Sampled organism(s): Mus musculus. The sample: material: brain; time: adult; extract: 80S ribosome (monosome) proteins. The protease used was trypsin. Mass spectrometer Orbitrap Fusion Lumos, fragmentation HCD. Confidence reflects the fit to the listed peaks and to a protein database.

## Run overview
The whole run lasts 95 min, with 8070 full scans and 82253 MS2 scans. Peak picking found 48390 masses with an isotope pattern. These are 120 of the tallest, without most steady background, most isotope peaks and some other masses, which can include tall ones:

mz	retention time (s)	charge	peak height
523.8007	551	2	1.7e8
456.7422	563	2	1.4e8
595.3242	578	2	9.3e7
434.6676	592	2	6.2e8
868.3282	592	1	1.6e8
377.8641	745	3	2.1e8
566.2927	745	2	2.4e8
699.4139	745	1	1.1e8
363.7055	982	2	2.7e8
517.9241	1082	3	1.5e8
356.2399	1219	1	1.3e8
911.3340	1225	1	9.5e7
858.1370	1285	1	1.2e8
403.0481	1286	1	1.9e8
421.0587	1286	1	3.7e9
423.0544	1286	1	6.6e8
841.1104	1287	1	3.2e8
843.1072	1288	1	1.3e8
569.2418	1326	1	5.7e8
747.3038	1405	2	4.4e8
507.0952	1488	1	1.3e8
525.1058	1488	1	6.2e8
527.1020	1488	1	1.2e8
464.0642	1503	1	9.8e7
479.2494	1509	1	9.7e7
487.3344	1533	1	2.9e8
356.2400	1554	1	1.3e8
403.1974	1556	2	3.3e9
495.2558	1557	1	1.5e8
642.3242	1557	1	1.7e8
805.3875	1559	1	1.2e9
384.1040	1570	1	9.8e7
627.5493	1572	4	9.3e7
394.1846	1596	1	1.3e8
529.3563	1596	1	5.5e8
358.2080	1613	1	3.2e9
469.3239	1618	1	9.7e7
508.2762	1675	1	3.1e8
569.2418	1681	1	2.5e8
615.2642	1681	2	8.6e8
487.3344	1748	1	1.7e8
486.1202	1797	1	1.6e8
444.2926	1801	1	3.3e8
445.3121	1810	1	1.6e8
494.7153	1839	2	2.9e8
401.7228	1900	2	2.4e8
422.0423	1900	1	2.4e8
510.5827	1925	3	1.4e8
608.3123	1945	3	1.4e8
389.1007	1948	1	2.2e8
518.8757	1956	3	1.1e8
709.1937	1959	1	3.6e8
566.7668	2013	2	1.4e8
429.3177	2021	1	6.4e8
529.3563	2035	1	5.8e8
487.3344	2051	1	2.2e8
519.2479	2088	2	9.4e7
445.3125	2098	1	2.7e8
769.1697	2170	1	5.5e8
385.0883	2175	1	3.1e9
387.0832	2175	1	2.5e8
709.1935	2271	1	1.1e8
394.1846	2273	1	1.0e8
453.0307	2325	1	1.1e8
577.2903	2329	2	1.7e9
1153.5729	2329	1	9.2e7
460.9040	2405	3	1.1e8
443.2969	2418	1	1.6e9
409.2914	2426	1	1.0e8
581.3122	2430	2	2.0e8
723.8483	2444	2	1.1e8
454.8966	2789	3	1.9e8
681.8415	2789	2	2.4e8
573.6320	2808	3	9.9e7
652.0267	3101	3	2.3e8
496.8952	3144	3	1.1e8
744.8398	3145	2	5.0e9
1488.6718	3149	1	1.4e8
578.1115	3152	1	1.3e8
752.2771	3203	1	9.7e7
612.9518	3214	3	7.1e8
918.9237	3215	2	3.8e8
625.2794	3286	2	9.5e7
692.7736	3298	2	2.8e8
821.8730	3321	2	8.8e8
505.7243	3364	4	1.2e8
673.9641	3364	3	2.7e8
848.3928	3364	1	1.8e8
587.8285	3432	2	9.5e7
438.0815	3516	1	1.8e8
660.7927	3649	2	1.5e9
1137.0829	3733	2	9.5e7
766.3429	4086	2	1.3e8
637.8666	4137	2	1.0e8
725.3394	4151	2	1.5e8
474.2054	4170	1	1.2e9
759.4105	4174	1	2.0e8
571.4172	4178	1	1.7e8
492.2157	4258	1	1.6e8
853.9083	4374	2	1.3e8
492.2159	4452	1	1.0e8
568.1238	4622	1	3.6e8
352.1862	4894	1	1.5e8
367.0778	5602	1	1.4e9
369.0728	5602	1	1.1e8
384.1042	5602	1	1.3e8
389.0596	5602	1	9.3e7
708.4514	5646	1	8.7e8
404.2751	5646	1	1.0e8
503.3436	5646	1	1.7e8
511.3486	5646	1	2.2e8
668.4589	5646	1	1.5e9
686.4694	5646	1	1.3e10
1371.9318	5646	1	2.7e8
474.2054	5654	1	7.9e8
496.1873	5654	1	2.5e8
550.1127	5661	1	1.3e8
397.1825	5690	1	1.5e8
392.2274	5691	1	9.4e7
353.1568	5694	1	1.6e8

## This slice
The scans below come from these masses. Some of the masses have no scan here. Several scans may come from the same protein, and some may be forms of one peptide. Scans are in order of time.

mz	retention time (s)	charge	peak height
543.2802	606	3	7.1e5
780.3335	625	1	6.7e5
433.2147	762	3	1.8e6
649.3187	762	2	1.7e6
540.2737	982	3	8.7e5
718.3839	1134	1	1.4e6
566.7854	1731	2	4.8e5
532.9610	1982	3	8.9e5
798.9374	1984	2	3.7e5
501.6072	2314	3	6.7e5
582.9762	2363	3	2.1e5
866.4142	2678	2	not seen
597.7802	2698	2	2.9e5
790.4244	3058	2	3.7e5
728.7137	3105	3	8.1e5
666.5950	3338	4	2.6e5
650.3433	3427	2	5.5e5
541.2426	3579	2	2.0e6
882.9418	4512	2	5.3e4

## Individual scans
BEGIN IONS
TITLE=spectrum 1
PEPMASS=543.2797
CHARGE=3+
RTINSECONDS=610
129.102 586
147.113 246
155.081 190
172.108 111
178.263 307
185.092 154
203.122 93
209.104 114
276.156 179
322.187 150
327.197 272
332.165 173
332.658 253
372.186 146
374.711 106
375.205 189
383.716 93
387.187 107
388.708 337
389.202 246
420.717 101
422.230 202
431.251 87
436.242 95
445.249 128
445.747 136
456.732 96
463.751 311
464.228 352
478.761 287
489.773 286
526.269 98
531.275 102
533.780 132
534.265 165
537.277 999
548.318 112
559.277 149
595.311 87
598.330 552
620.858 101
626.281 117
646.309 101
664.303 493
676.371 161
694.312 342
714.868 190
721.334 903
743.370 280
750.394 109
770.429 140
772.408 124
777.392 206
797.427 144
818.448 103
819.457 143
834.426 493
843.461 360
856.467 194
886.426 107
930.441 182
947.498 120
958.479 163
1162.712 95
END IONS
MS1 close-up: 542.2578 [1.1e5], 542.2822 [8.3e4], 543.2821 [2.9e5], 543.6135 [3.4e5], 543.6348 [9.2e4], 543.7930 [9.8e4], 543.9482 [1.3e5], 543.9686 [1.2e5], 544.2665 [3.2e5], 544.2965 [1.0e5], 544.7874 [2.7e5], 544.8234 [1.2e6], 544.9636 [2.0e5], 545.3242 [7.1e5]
Likeliest peptide: QASKEHLLGSTAEEK
Confidence: 95%
Protein: Eukaryotic translation elongation factor 1 epsilon-1 (Eef1e1, Q9D1M4)
Assigned peaks: y1 at 147.113, y2 at 276.156, y6 at 664.303, y6^2 at 332.658, y7 at 721.334, y8 at 834.426, y9 at 947.498, y13^2 at 714.868, y14^2 at 750.394, y1-H2O at 129.102, y3-H2O at 387.187, y5-H2O at 559.277, y6-H2O at 646.309, y10-H2O^2 at 533.780, y10-NH3^2 at 534.265, b5-H2O at 526.269, b6-H2O^2 at 332.165, b7-NH3 at 777.392, b7-H2O^2 at 388.708, b7-NH3^2 at 389.202, b8-H2O^2 at 445.249, b8-NH3^2 at 445.747, a2 at 172.108, p-H2O^3 at 537.277

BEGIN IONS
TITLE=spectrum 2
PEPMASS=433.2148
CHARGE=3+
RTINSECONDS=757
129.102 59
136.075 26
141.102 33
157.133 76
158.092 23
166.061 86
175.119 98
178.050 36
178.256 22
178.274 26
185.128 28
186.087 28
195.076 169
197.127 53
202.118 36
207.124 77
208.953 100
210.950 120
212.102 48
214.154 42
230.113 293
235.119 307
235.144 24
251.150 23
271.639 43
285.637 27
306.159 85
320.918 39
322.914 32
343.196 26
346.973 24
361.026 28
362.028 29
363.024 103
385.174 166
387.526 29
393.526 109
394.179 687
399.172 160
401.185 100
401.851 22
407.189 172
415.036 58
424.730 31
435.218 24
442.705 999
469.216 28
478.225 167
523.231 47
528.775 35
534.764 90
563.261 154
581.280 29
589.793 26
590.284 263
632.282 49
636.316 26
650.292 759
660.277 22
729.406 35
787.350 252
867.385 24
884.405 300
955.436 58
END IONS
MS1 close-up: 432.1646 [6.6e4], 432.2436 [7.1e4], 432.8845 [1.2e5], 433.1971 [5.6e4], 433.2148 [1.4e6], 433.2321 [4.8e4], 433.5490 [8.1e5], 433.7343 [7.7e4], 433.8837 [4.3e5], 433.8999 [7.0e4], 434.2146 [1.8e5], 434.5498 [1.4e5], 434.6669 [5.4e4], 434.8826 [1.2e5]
Likeliest peptide: TQLAPHSEQMR
Confidence: 99%
Protein: Apolipoprotein A-I (Apoa1, Q00623)
Assigned peaks: y1 at 175.119, y2 at 306.159, y4 at 563.261, y5 at 650.292, y6 at 787.350, y6^2 at 394.179, y7 at 884.405, y7^2 at 442.705, y8 at 955.436, y8^2 at 478.225, y9^2 at 534.764, b2 at 230.113, b3 at 343.196, y1-NH3 at 158.092, y5-H2O at 632.282, y6-H2O^2 at 385.174, y7-NH3 at 867.385, y8-H2O^2 at 469.216, y10-H2O^2 at 589.793, y10-NH3^2 at 590.284, b2-H2O at 212.102, a2 at 202.118, internal LA-CO at 157.133, internal LA at 185.128, internal PH-CO at 207.124, internal PH at 235.119

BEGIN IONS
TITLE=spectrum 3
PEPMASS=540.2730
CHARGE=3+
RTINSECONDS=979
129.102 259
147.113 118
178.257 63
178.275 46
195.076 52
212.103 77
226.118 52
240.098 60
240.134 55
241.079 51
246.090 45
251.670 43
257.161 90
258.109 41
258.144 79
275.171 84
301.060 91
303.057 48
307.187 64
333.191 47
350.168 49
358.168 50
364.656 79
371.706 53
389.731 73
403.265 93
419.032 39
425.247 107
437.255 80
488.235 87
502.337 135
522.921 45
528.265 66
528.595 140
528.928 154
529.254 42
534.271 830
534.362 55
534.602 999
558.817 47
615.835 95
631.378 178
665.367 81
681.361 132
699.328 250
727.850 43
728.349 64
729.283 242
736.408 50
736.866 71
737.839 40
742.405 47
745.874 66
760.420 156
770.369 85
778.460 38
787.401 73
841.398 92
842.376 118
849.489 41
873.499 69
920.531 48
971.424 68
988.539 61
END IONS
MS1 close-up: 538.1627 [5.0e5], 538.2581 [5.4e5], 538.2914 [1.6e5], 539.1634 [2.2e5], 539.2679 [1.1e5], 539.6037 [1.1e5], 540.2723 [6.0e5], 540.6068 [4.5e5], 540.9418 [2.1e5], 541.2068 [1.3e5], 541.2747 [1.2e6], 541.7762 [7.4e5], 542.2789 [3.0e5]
Likeliest peptide: QEMNKDLEEVKQK
Confidence: 99%
Protein: Apolipoprotein A-I (Apoa1, Q00623)
Assigned peaks: y1 at 147.113, y2 at 275.171, y3 at 403.265, y4 at 502.337, y4^2 at 251.670, y5 at 631.378, y6 at 760.420, y7 at 873.499, y7^2 at 437.255, y8 at 988.539, y9^2 at 558.817, y10^2 at 615.835, y11^2 at 681.361, y12^2 at 745.874, b2 at 258.109, b12^2 at 736.866, y1-H2O at 129.102, y2-H2O at 257.161, y2-NH3 at 258.144, y5-H2O^2 at 307.187, y6-H2O at 742.405, y6-H2O^2 at 371.706, b2-H2O at 240.098, b2-NH3 at 241.079, b6-NH3 at 729.283, b6-H2O^2 at 364.656, b7-H2O at 841.398, b7-NH3 at 842.376, b8-NH3 at 971.424, b12-H2O^2 at 727.850, b12-NH3^2 at 728.349, p-H2O^3 at 534.271, p-NH3^3 at 534.602, internal MN at 246.090

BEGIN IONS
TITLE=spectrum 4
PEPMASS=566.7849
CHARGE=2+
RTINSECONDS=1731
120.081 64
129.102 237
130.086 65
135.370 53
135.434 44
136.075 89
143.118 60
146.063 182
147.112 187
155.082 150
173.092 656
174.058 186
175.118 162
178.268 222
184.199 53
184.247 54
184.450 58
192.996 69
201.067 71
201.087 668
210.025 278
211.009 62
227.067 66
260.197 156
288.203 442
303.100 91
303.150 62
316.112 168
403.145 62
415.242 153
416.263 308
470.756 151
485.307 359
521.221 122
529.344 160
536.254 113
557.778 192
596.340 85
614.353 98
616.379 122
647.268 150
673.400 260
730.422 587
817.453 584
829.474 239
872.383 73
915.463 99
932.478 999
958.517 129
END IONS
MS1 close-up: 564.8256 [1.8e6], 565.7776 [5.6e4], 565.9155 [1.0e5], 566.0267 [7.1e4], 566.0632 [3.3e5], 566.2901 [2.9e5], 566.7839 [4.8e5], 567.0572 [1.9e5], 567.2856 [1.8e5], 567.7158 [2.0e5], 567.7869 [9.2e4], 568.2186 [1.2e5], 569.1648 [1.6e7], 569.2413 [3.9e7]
Likeliest peptide: AEDSGGSLGALR
Confidence: 99%
Protein: RasGAP-activating-like protein 1 (Rasal1, Q9Z268)
Assigned peaks: y1 at 175.118, y2 at 288.203, y4 at 416.263, y5 at 529.344, y6 at 616.379, y7 at 673.400, y8 at 730.422, y9 at 817.453, y10 at 932.478, b2 at 201.087, b3 at 316.112, b4 at 403.145, y10-NH3 at 915.463, a2 at 173.092, p-H2O^2 at 557.778

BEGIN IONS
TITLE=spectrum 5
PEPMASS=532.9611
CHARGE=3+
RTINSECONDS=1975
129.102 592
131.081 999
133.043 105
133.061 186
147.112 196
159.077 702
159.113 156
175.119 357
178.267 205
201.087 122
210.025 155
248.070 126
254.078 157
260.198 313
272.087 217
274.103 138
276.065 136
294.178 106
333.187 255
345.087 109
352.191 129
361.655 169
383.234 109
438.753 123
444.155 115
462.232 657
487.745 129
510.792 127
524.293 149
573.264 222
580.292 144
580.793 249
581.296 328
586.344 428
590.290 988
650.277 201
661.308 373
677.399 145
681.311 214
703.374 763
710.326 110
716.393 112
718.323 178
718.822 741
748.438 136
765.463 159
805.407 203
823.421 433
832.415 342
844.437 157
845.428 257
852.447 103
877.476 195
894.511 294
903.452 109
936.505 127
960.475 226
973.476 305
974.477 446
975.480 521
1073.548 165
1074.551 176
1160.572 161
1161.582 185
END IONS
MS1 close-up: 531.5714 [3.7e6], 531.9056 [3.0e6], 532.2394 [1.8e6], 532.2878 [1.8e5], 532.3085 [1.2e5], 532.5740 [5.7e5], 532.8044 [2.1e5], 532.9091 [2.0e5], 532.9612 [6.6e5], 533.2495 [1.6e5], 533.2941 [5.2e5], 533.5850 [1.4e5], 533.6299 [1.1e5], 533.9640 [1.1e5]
Likeliest peptide: QKVAPLGAELQESAR
Confidence: 99%
Protein: Apolipoprotein A-I (Apoa1, Q00623)
Assigned peaks: y1 at 175.119, y3 at 333.187, y4 at 462.232, y5 at 590.290, y6 at 703.374, y6^2 at 352.191, y7 at 832.415, y8 at 903.452, y9 at 960.475, b8 at 765.463, b8^2 at 383.234, b9 at 894.511, y5-NH3 at 573.264, b7-NH3 at 677.399, b8-NH3 at 748.438, b9-NH3 at 877.476, b9-H2O^2 at 438.753
Probable co-eluting peptide: SADC(+57.02)SVEEEPWKR, 3+, precursor 531.57. Ions: b2 at 159.077, b3 at 274.103, y4 at 586.344, y6 at 844.437, y7 at 973.476

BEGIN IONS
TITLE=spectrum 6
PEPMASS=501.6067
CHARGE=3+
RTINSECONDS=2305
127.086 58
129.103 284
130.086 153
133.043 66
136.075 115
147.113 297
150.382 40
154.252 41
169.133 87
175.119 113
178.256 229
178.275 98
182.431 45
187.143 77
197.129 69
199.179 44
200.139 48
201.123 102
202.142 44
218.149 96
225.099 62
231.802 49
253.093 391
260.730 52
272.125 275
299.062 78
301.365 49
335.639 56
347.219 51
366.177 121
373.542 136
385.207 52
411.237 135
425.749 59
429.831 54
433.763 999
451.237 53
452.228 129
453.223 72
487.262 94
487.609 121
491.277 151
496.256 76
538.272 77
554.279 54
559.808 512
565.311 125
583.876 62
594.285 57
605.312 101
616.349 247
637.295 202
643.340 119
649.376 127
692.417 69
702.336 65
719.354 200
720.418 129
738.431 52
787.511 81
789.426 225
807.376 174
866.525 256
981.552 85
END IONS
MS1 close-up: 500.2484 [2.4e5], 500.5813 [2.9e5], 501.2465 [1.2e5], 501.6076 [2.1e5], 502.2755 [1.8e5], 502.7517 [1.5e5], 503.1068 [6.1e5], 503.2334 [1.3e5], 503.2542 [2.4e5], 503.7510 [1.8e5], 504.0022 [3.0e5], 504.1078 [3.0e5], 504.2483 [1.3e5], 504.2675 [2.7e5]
Likeliest peptide: (+43.01)-DIIHDPGRGAPLAK
Confidence: 85%
Protein: Large ribosomal subunit protein uL2 (Rpl8, P62918)
Assigned peaks: y1 at 147.113, y2 at 218.149, y9 at 866.525, y9^2 at 433.763, y10 at 981.552, y10^2 at 491.277, y11^2 at 559.808, y11^3 at 373.542, y12^2 at 616.349, y12^3 at 411.237, b2 at 272.125, b3 at 385.207, b5 at 637.295, b10^2 at 538.272, b12^2 at 643.340, y1-H2O at 129.103, y1-NH3 at 130.086, y2-H2O at 200.139, y2-NH3 at 201.123, internal HD-CO at 225.099, internal HD at 253.093, internal IHD at 366.177

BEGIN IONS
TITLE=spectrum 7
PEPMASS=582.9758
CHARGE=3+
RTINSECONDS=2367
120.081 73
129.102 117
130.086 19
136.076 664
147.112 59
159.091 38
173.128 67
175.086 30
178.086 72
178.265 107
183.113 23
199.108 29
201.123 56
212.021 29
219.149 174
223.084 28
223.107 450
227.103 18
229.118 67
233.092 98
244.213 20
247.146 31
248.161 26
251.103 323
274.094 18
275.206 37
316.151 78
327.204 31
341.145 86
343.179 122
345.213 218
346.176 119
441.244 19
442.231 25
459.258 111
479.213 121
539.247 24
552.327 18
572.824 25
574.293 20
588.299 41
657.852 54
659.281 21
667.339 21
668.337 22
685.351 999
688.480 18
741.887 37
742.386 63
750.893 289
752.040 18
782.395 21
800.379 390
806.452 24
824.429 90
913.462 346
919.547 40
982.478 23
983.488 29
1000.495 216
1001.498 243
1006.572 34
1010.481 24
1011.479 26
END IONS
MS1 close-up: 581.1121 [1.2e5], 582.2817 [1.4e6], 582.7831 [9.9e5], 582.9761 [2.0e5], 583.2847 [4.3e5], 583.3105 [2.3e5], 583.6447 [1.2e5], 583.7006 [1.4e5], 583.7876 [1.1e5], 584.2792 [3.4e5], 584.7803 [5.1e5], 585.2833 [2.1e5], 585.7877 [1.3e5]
Likeliest peptide: VFWGNHSLETSTIKK
Confidence: 99%
Protein: RasGAP-activating-like protein 1 (Rasal1, Q9Z268)
Assigned peaks: y1 at 147.112, y2 at 275.206, y7 at 806.452, y8 at 919.547, y9 at 1006.572, y12^2 at 657.852, y13^2 at 750.893, y14^2 at 824.429, b2 at 247.146, y1-H2O at 129.102, y1-NH3 at 130.086, y13-H2O^2 at 741.887, y13-NH3^2 at 742.386, a2 at 219.149, F immonium at 120.081, W immonium at 159.091
Probable co-eluting peptide: YSLDPENPTK, 2+, precursor 582.28. Ions: y2 at 248.161, b2 at 251.103, y3 at 345.213, y4 at 459.258, b4 at 479.213, y5 at 588.299, y6 at 685.351, y7 at 800.379, y8 at 913.462, y9 at 1000.495

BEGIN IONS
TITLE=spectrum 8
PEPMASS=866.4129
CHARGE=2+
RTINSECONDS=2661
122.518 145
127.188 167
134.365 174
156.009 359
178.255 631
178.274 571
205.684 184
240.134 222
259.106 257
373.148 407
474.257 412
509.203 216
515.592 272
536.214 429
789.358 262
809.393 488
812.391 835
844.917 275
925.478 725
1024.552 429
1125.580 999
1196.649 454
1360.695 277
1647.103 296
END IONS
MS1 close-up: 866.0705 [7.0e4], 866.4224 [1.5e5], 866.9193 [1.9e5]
Likeliest peptide: (+43.01)-ASGNYATVISHNPETK
Confidence: 85%
Protein: Large ribosomal subunit protein uL2 (Rpl8, P62918)
Assigned peaks: y4 at 474.257, y7 at 812.391, y8 at 925.478, y9 at 1024.552, y10 at 1125.580, y11 at 1196.649, y15^2 at 809.393, b3 at 259.106, b4 at 373.148, b5 at 536.214, b8-H2O at 789.358

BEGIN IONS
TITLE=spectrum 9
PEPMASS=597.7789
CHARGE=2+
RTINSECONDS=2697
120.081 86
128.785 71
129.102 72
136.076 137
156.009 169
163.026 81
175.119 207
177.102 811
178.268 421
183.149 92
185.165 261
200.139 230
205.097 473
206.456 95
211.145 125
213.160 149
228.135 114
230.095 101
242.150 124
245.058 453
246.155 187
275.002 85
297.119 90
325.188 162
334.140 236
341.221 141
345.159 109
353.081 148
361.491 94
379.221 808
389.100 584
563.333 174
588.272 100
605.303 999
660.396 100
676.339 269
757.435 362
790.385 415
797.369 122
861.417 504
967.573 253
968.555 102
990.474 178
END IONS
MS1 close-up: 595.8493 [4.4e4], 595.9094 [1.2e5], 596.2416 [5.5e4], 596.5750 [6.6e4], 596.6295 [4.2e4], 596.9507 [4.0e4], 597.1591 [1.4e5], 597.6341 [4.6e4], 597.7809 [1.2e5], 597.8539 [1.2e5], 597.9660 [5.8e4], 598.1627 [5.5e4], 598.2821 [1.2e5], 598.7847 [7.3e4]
Likeliest peptide: GFEANAPAFDR
Confidence: 99%
Protein: Synaptojanin-1 (Synj1, Q8CHC4)
Assigned peaks: y1 at 175.119, y5 at 605.303, y6 at 676.339, y7 at 790.385, y8 at 861.417, y9 at 990.474, b2 at 205.097, b3 at 334.140, y5-NH3 at 588.272, a2 at 177.102, F immonium at 120.081
Probable co-eluting peptide: NLPLPPPPPPR, 2+, precursor 597.85. Ions: b2 at 228.135, b3 at 325.188, y5 at 563.333, y7 at 757.435, y9 at 967.573

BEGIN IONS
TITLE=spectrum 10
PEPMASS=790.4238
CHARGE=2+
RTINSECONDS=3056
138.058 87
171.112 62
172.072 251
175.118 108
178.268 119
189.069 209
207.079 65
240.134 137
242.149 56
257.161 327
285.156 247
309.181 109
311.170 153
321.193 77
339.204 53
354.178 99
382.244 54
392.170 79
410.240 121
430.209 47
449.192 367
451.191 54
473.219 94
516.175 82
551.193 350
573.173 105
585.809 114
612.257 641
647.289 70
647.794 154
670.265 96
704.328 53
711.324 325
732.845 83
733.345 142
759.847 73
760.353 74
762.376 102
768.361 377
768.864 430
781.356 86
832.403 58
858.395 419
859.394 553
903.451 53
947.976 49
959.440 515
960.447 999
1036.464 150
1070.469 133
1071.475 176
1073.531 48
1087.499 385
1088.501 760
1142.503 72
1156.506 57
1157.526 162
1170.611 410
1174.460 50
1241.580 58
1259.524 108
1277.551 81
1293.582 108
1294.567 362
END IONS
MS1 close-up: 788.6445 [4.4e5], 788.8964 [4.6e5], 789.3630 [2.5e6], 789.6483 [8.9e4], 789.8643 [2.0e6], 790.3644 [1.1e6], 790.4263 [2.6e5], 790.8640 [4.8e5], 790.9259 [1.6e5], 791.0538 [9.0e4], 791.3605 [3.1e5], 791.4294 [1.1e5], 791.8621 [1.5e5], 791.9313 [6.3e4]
Likeliest peptide: (-17.03)-QKVAPLGAELQESAR
Confidence: 90%
Protein: Apolipoprotein A-I (Apoa1, Q00623)
Assigned peaks: y1 at 175.118, y8 at 903.451, y11 at 1170.611, y11^2 at 585.809, b2 at 240.134, b3 at 339.204, b4 at 410.240, b3-H2O at 321.193, a4 at 382.244

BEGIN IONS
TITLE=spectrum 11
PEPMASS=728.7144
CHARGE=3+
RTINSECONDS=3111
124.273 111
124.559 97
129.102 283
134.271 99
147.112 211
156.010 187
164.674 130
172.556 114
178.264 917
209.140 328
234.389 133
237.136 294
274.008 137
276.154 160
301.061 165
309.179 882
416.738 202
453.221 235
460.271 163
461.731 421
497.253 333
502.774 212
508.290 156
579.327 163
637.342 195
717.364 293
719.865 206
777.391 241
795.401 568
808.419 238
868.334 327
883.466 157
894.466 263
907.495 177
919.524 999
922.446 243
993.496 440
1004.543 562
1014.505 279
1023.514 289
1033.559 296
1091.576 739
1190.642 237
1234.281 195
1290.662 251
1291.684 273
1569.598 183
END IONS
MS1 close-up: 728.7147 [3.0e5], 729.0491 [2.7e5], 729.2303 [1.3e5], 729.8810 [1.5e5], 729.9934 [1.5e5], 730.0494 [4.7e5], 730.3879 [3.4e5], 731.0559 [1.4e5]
Likeliest peptide: HVSIAASEVEQNPASFLKEK
Confidence: 99%
Protein: Metabotropic glycine receptor (Gpr158, Q8C419)
Assigned peaks: y1 at 147.112, y2 at 276.154, y8 at 919.524, y8^2 at 460.271, y9 at 1033.559, y11 at 1290.662, b2 at 237.136, b5 at 508.290, b6 at 579.327, b8 at 795.401, b9 at 894.466, b10 at 1023.514, b14^2 at 717.364, y1-H2O at 129.102, b8-H2O at 777.391, a2 at 209.140
Probable co-eluting peptide: LGHVVMGNNAVSPYQQVIEK, 3+, precursor 728.38. Ions: b8 at 808.419, y7 at 907.495, b10 at 993.496, y8 at 1004.543, y9 at 1091.576, y10 at 1190.642

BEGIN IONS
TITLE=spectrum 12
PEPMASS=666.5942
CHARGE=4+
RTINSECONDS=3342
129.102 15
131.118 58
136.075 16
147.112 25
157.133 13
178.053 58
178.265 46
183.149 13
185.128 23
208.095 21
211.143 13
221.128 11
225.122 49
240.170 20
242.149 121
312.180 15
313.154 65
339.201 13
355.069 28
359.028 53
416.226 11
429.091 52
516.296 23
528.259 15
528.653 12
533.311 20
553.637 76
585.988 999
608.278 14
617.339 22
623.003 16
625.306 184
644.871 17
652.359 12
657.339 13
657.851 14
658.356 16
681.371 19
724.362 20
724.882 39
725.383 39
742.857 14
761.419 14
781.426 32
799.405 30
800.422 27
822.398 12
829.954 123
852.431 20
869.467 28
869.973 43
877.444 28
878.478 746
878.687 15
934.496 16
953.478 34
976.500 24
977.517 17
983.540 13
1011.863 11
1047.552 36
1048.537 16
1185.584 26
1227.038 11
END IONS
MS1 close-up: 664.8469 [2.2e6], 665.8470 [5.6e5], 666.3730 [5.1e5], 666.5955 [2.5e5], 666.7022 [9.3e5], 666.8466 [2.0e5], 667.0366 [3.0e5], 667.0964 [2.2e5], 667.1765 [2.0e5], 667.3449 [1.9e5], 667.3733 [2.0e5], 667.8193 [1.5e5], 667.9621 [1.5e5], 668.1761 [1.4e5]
Likeliest peptide: ALIPHC(+57.02)SEGKDLYILTGAVPSEHR
Confidence: 90%
Protein: Endonuclease domain-containing 1 protein (Endod1, Q8C522)
Assigned peaks: y2 at 312.180, y4 at 528.259, y5 at 625.306, y5^2 at 313.154, y6 at 724.362, y8 at 852.431, y9 at 953.478, y16^2 at 878.478, y16^3 at 585.988, b2 at 185.128, b13^2 at 742.857, b14^2 at 799.405, y5-NH3 at 608.278, y10-H2O at 1048.537, y16-H2O^2 at 869.467, y16-NH3^2 at 869.973, y17-NH3^2 at 934.496, y18-H2O^2 at 977.517, a2 at 157.133, internal IP-CO at 183.149, internal IP at 211.143, Y immonium at 136.075

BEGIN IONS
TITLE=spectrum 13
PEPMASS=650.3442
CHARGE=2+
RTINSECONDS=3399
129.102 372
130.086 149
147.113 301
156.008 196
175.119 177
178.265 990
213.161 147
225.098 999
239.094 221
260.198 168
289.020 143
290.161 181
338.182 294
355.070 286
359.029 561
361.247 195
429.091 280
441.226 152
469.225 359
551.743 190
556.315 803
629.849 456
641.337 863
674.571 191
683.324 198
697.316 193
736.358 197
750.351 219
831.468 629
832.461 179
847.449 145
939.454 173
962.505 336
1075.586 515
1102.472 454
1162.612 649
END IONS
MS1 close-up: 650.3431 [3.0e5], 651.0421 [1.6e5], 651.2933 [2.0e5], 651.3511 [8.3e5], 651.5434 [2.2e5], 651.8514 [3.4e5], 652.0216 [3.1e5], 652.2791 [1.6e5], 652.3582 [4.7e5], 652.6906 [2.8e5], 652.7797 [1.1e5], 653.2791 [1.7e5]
Likeliest peptide: HSLMPMLETLK
Confidence: 99%
Protein: Apolipoprotein A-I (Apoa1, Q00623)
Assigned peaks: y1 at 147.113, y2 at 260.198, y3 at 361.247, y7 at 831.468, y8 at 962.505, y9 at 1075.586, y10 at 1162.612, b2 at 225.098, b3 at 338.182, b4 at 469.225, b6 at 697.316, b8 at 939.454, y1-H2O at 129.102, y1-NH3 at 130.086, a4 at 441.226, p-H2O^2 at 641.337

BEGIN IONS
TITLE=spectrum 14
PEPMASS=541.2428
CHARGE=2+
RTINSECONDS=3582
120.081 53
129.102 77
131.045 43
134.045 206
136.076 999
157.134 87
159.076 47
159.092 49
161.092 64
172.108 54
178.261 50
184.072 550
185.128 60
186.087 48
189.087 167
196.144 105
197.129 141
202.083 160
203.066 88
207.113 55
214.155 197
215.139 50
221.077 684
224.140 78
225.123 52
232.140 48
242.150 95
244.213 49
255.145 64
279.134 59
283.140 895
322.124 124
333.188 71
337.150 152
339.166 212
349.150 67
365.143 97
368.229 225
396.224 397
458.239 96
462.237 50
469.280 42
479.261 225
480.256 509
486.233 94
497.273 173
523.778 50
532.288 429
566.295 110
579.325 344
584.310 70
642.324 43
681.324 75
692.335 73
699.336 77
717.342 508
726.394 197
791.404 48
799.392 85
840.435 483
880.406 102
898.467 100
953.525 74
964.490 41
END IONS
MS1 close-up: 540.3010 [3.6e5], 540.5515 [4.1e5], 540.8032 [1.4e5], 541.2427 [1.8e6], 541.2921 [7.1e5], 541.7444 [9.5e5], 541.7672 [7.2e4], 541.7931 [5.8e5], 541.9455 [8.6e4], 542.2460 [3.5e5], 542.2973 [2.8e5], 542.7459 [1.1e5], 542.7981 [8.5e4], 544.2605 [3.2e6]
Likeliest peptide: no confident match

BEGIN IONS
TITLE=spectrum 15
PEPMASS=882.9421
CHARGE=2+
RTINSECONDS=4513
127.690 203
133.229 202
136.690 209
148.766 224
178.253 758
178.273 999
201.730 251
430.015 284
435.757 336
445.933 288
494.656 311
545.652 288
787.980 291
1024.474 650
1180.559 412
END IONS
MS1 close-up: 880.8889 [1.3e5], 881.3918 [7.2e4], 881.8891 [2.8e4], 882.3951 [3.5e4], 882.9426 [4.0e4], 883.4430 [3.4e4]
Likeliest peptide: GLQDGLRSSSNSRSGSR at M+1
Confidence: 60%
Protein: Guanine nucleotide-binding protein-like 1 (Gnl1, P36916), if the peptide is right
Assigned peaks: y10 at 1024.474, y11 at 1180.559

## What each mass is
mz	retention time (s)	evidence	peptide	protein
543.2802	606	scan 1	QASKEHLLGSTAEEK	Eef1e1
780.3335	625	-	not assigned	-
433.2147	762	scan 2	TQLAPHSEQMR	Apoa1
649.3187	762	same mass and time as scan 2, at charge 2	TQLAPHSEQMR	Apoa1
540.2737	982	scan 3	QEMNKDLEEVKQK	Apoa1
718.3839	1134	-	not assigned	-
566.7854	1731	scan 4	AEDSGGSLGALR	Rasal1
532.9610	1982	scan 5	QKVAPLGAELQESAR	Apoa1
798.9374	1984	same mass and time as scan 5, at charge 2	QKVAPLGAELQESAR	Apoa1
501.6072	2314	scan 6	(+43.01)-DIIHDPGRGAPLAK	Rpl8
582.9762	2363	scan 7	VFWGNHSLETSTIKK	Rasal1
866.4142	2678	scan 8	(+43.01)-ASGNYATVISHNPETK	Rpl8
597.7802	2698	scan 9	GFEANAPAFDR	Synj1
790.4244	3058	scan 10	(-17.03)-QKVAPLGAELQESAR	Apoa1
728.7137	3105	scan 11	HVSIAASEVEQNPASFLKEK	Gpr158
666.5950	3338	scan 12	ALIPHC(+57.02)SEGKDLYILTGAVPSEHR	Endod1
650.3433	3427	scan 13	HSLMPMLETLK	Apoa1
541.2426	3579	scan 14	not assigned	-
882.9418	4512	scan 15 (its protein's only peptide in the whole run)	GLQDGLRSSSNSRSGSR at M+1 (uncertain)	Gnl1, if the peptide is right (rests on one peptide)

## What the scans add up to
- Scans 2, 3, 5, 10 and 13: 4 peptides of Apolipoprotein A-I (Apoa1, Q00623). These scans cover residues 107-119, 140-154, 184-194 and 237-247 of its 264 residues.
- Scans 4 and 7: 2 peptides of RasGAP-activating-like protein 1 (Rasal1, Q9Z268). These scans cover residues 160-174 and 239-250 of its 799 residues.
- Scans 6 and 8: 2 peptides of Large ribosomal subunit protein uL2 (Rpl8, P62918). These scans cover residues 47-60 and 129-144 of its 257 residues.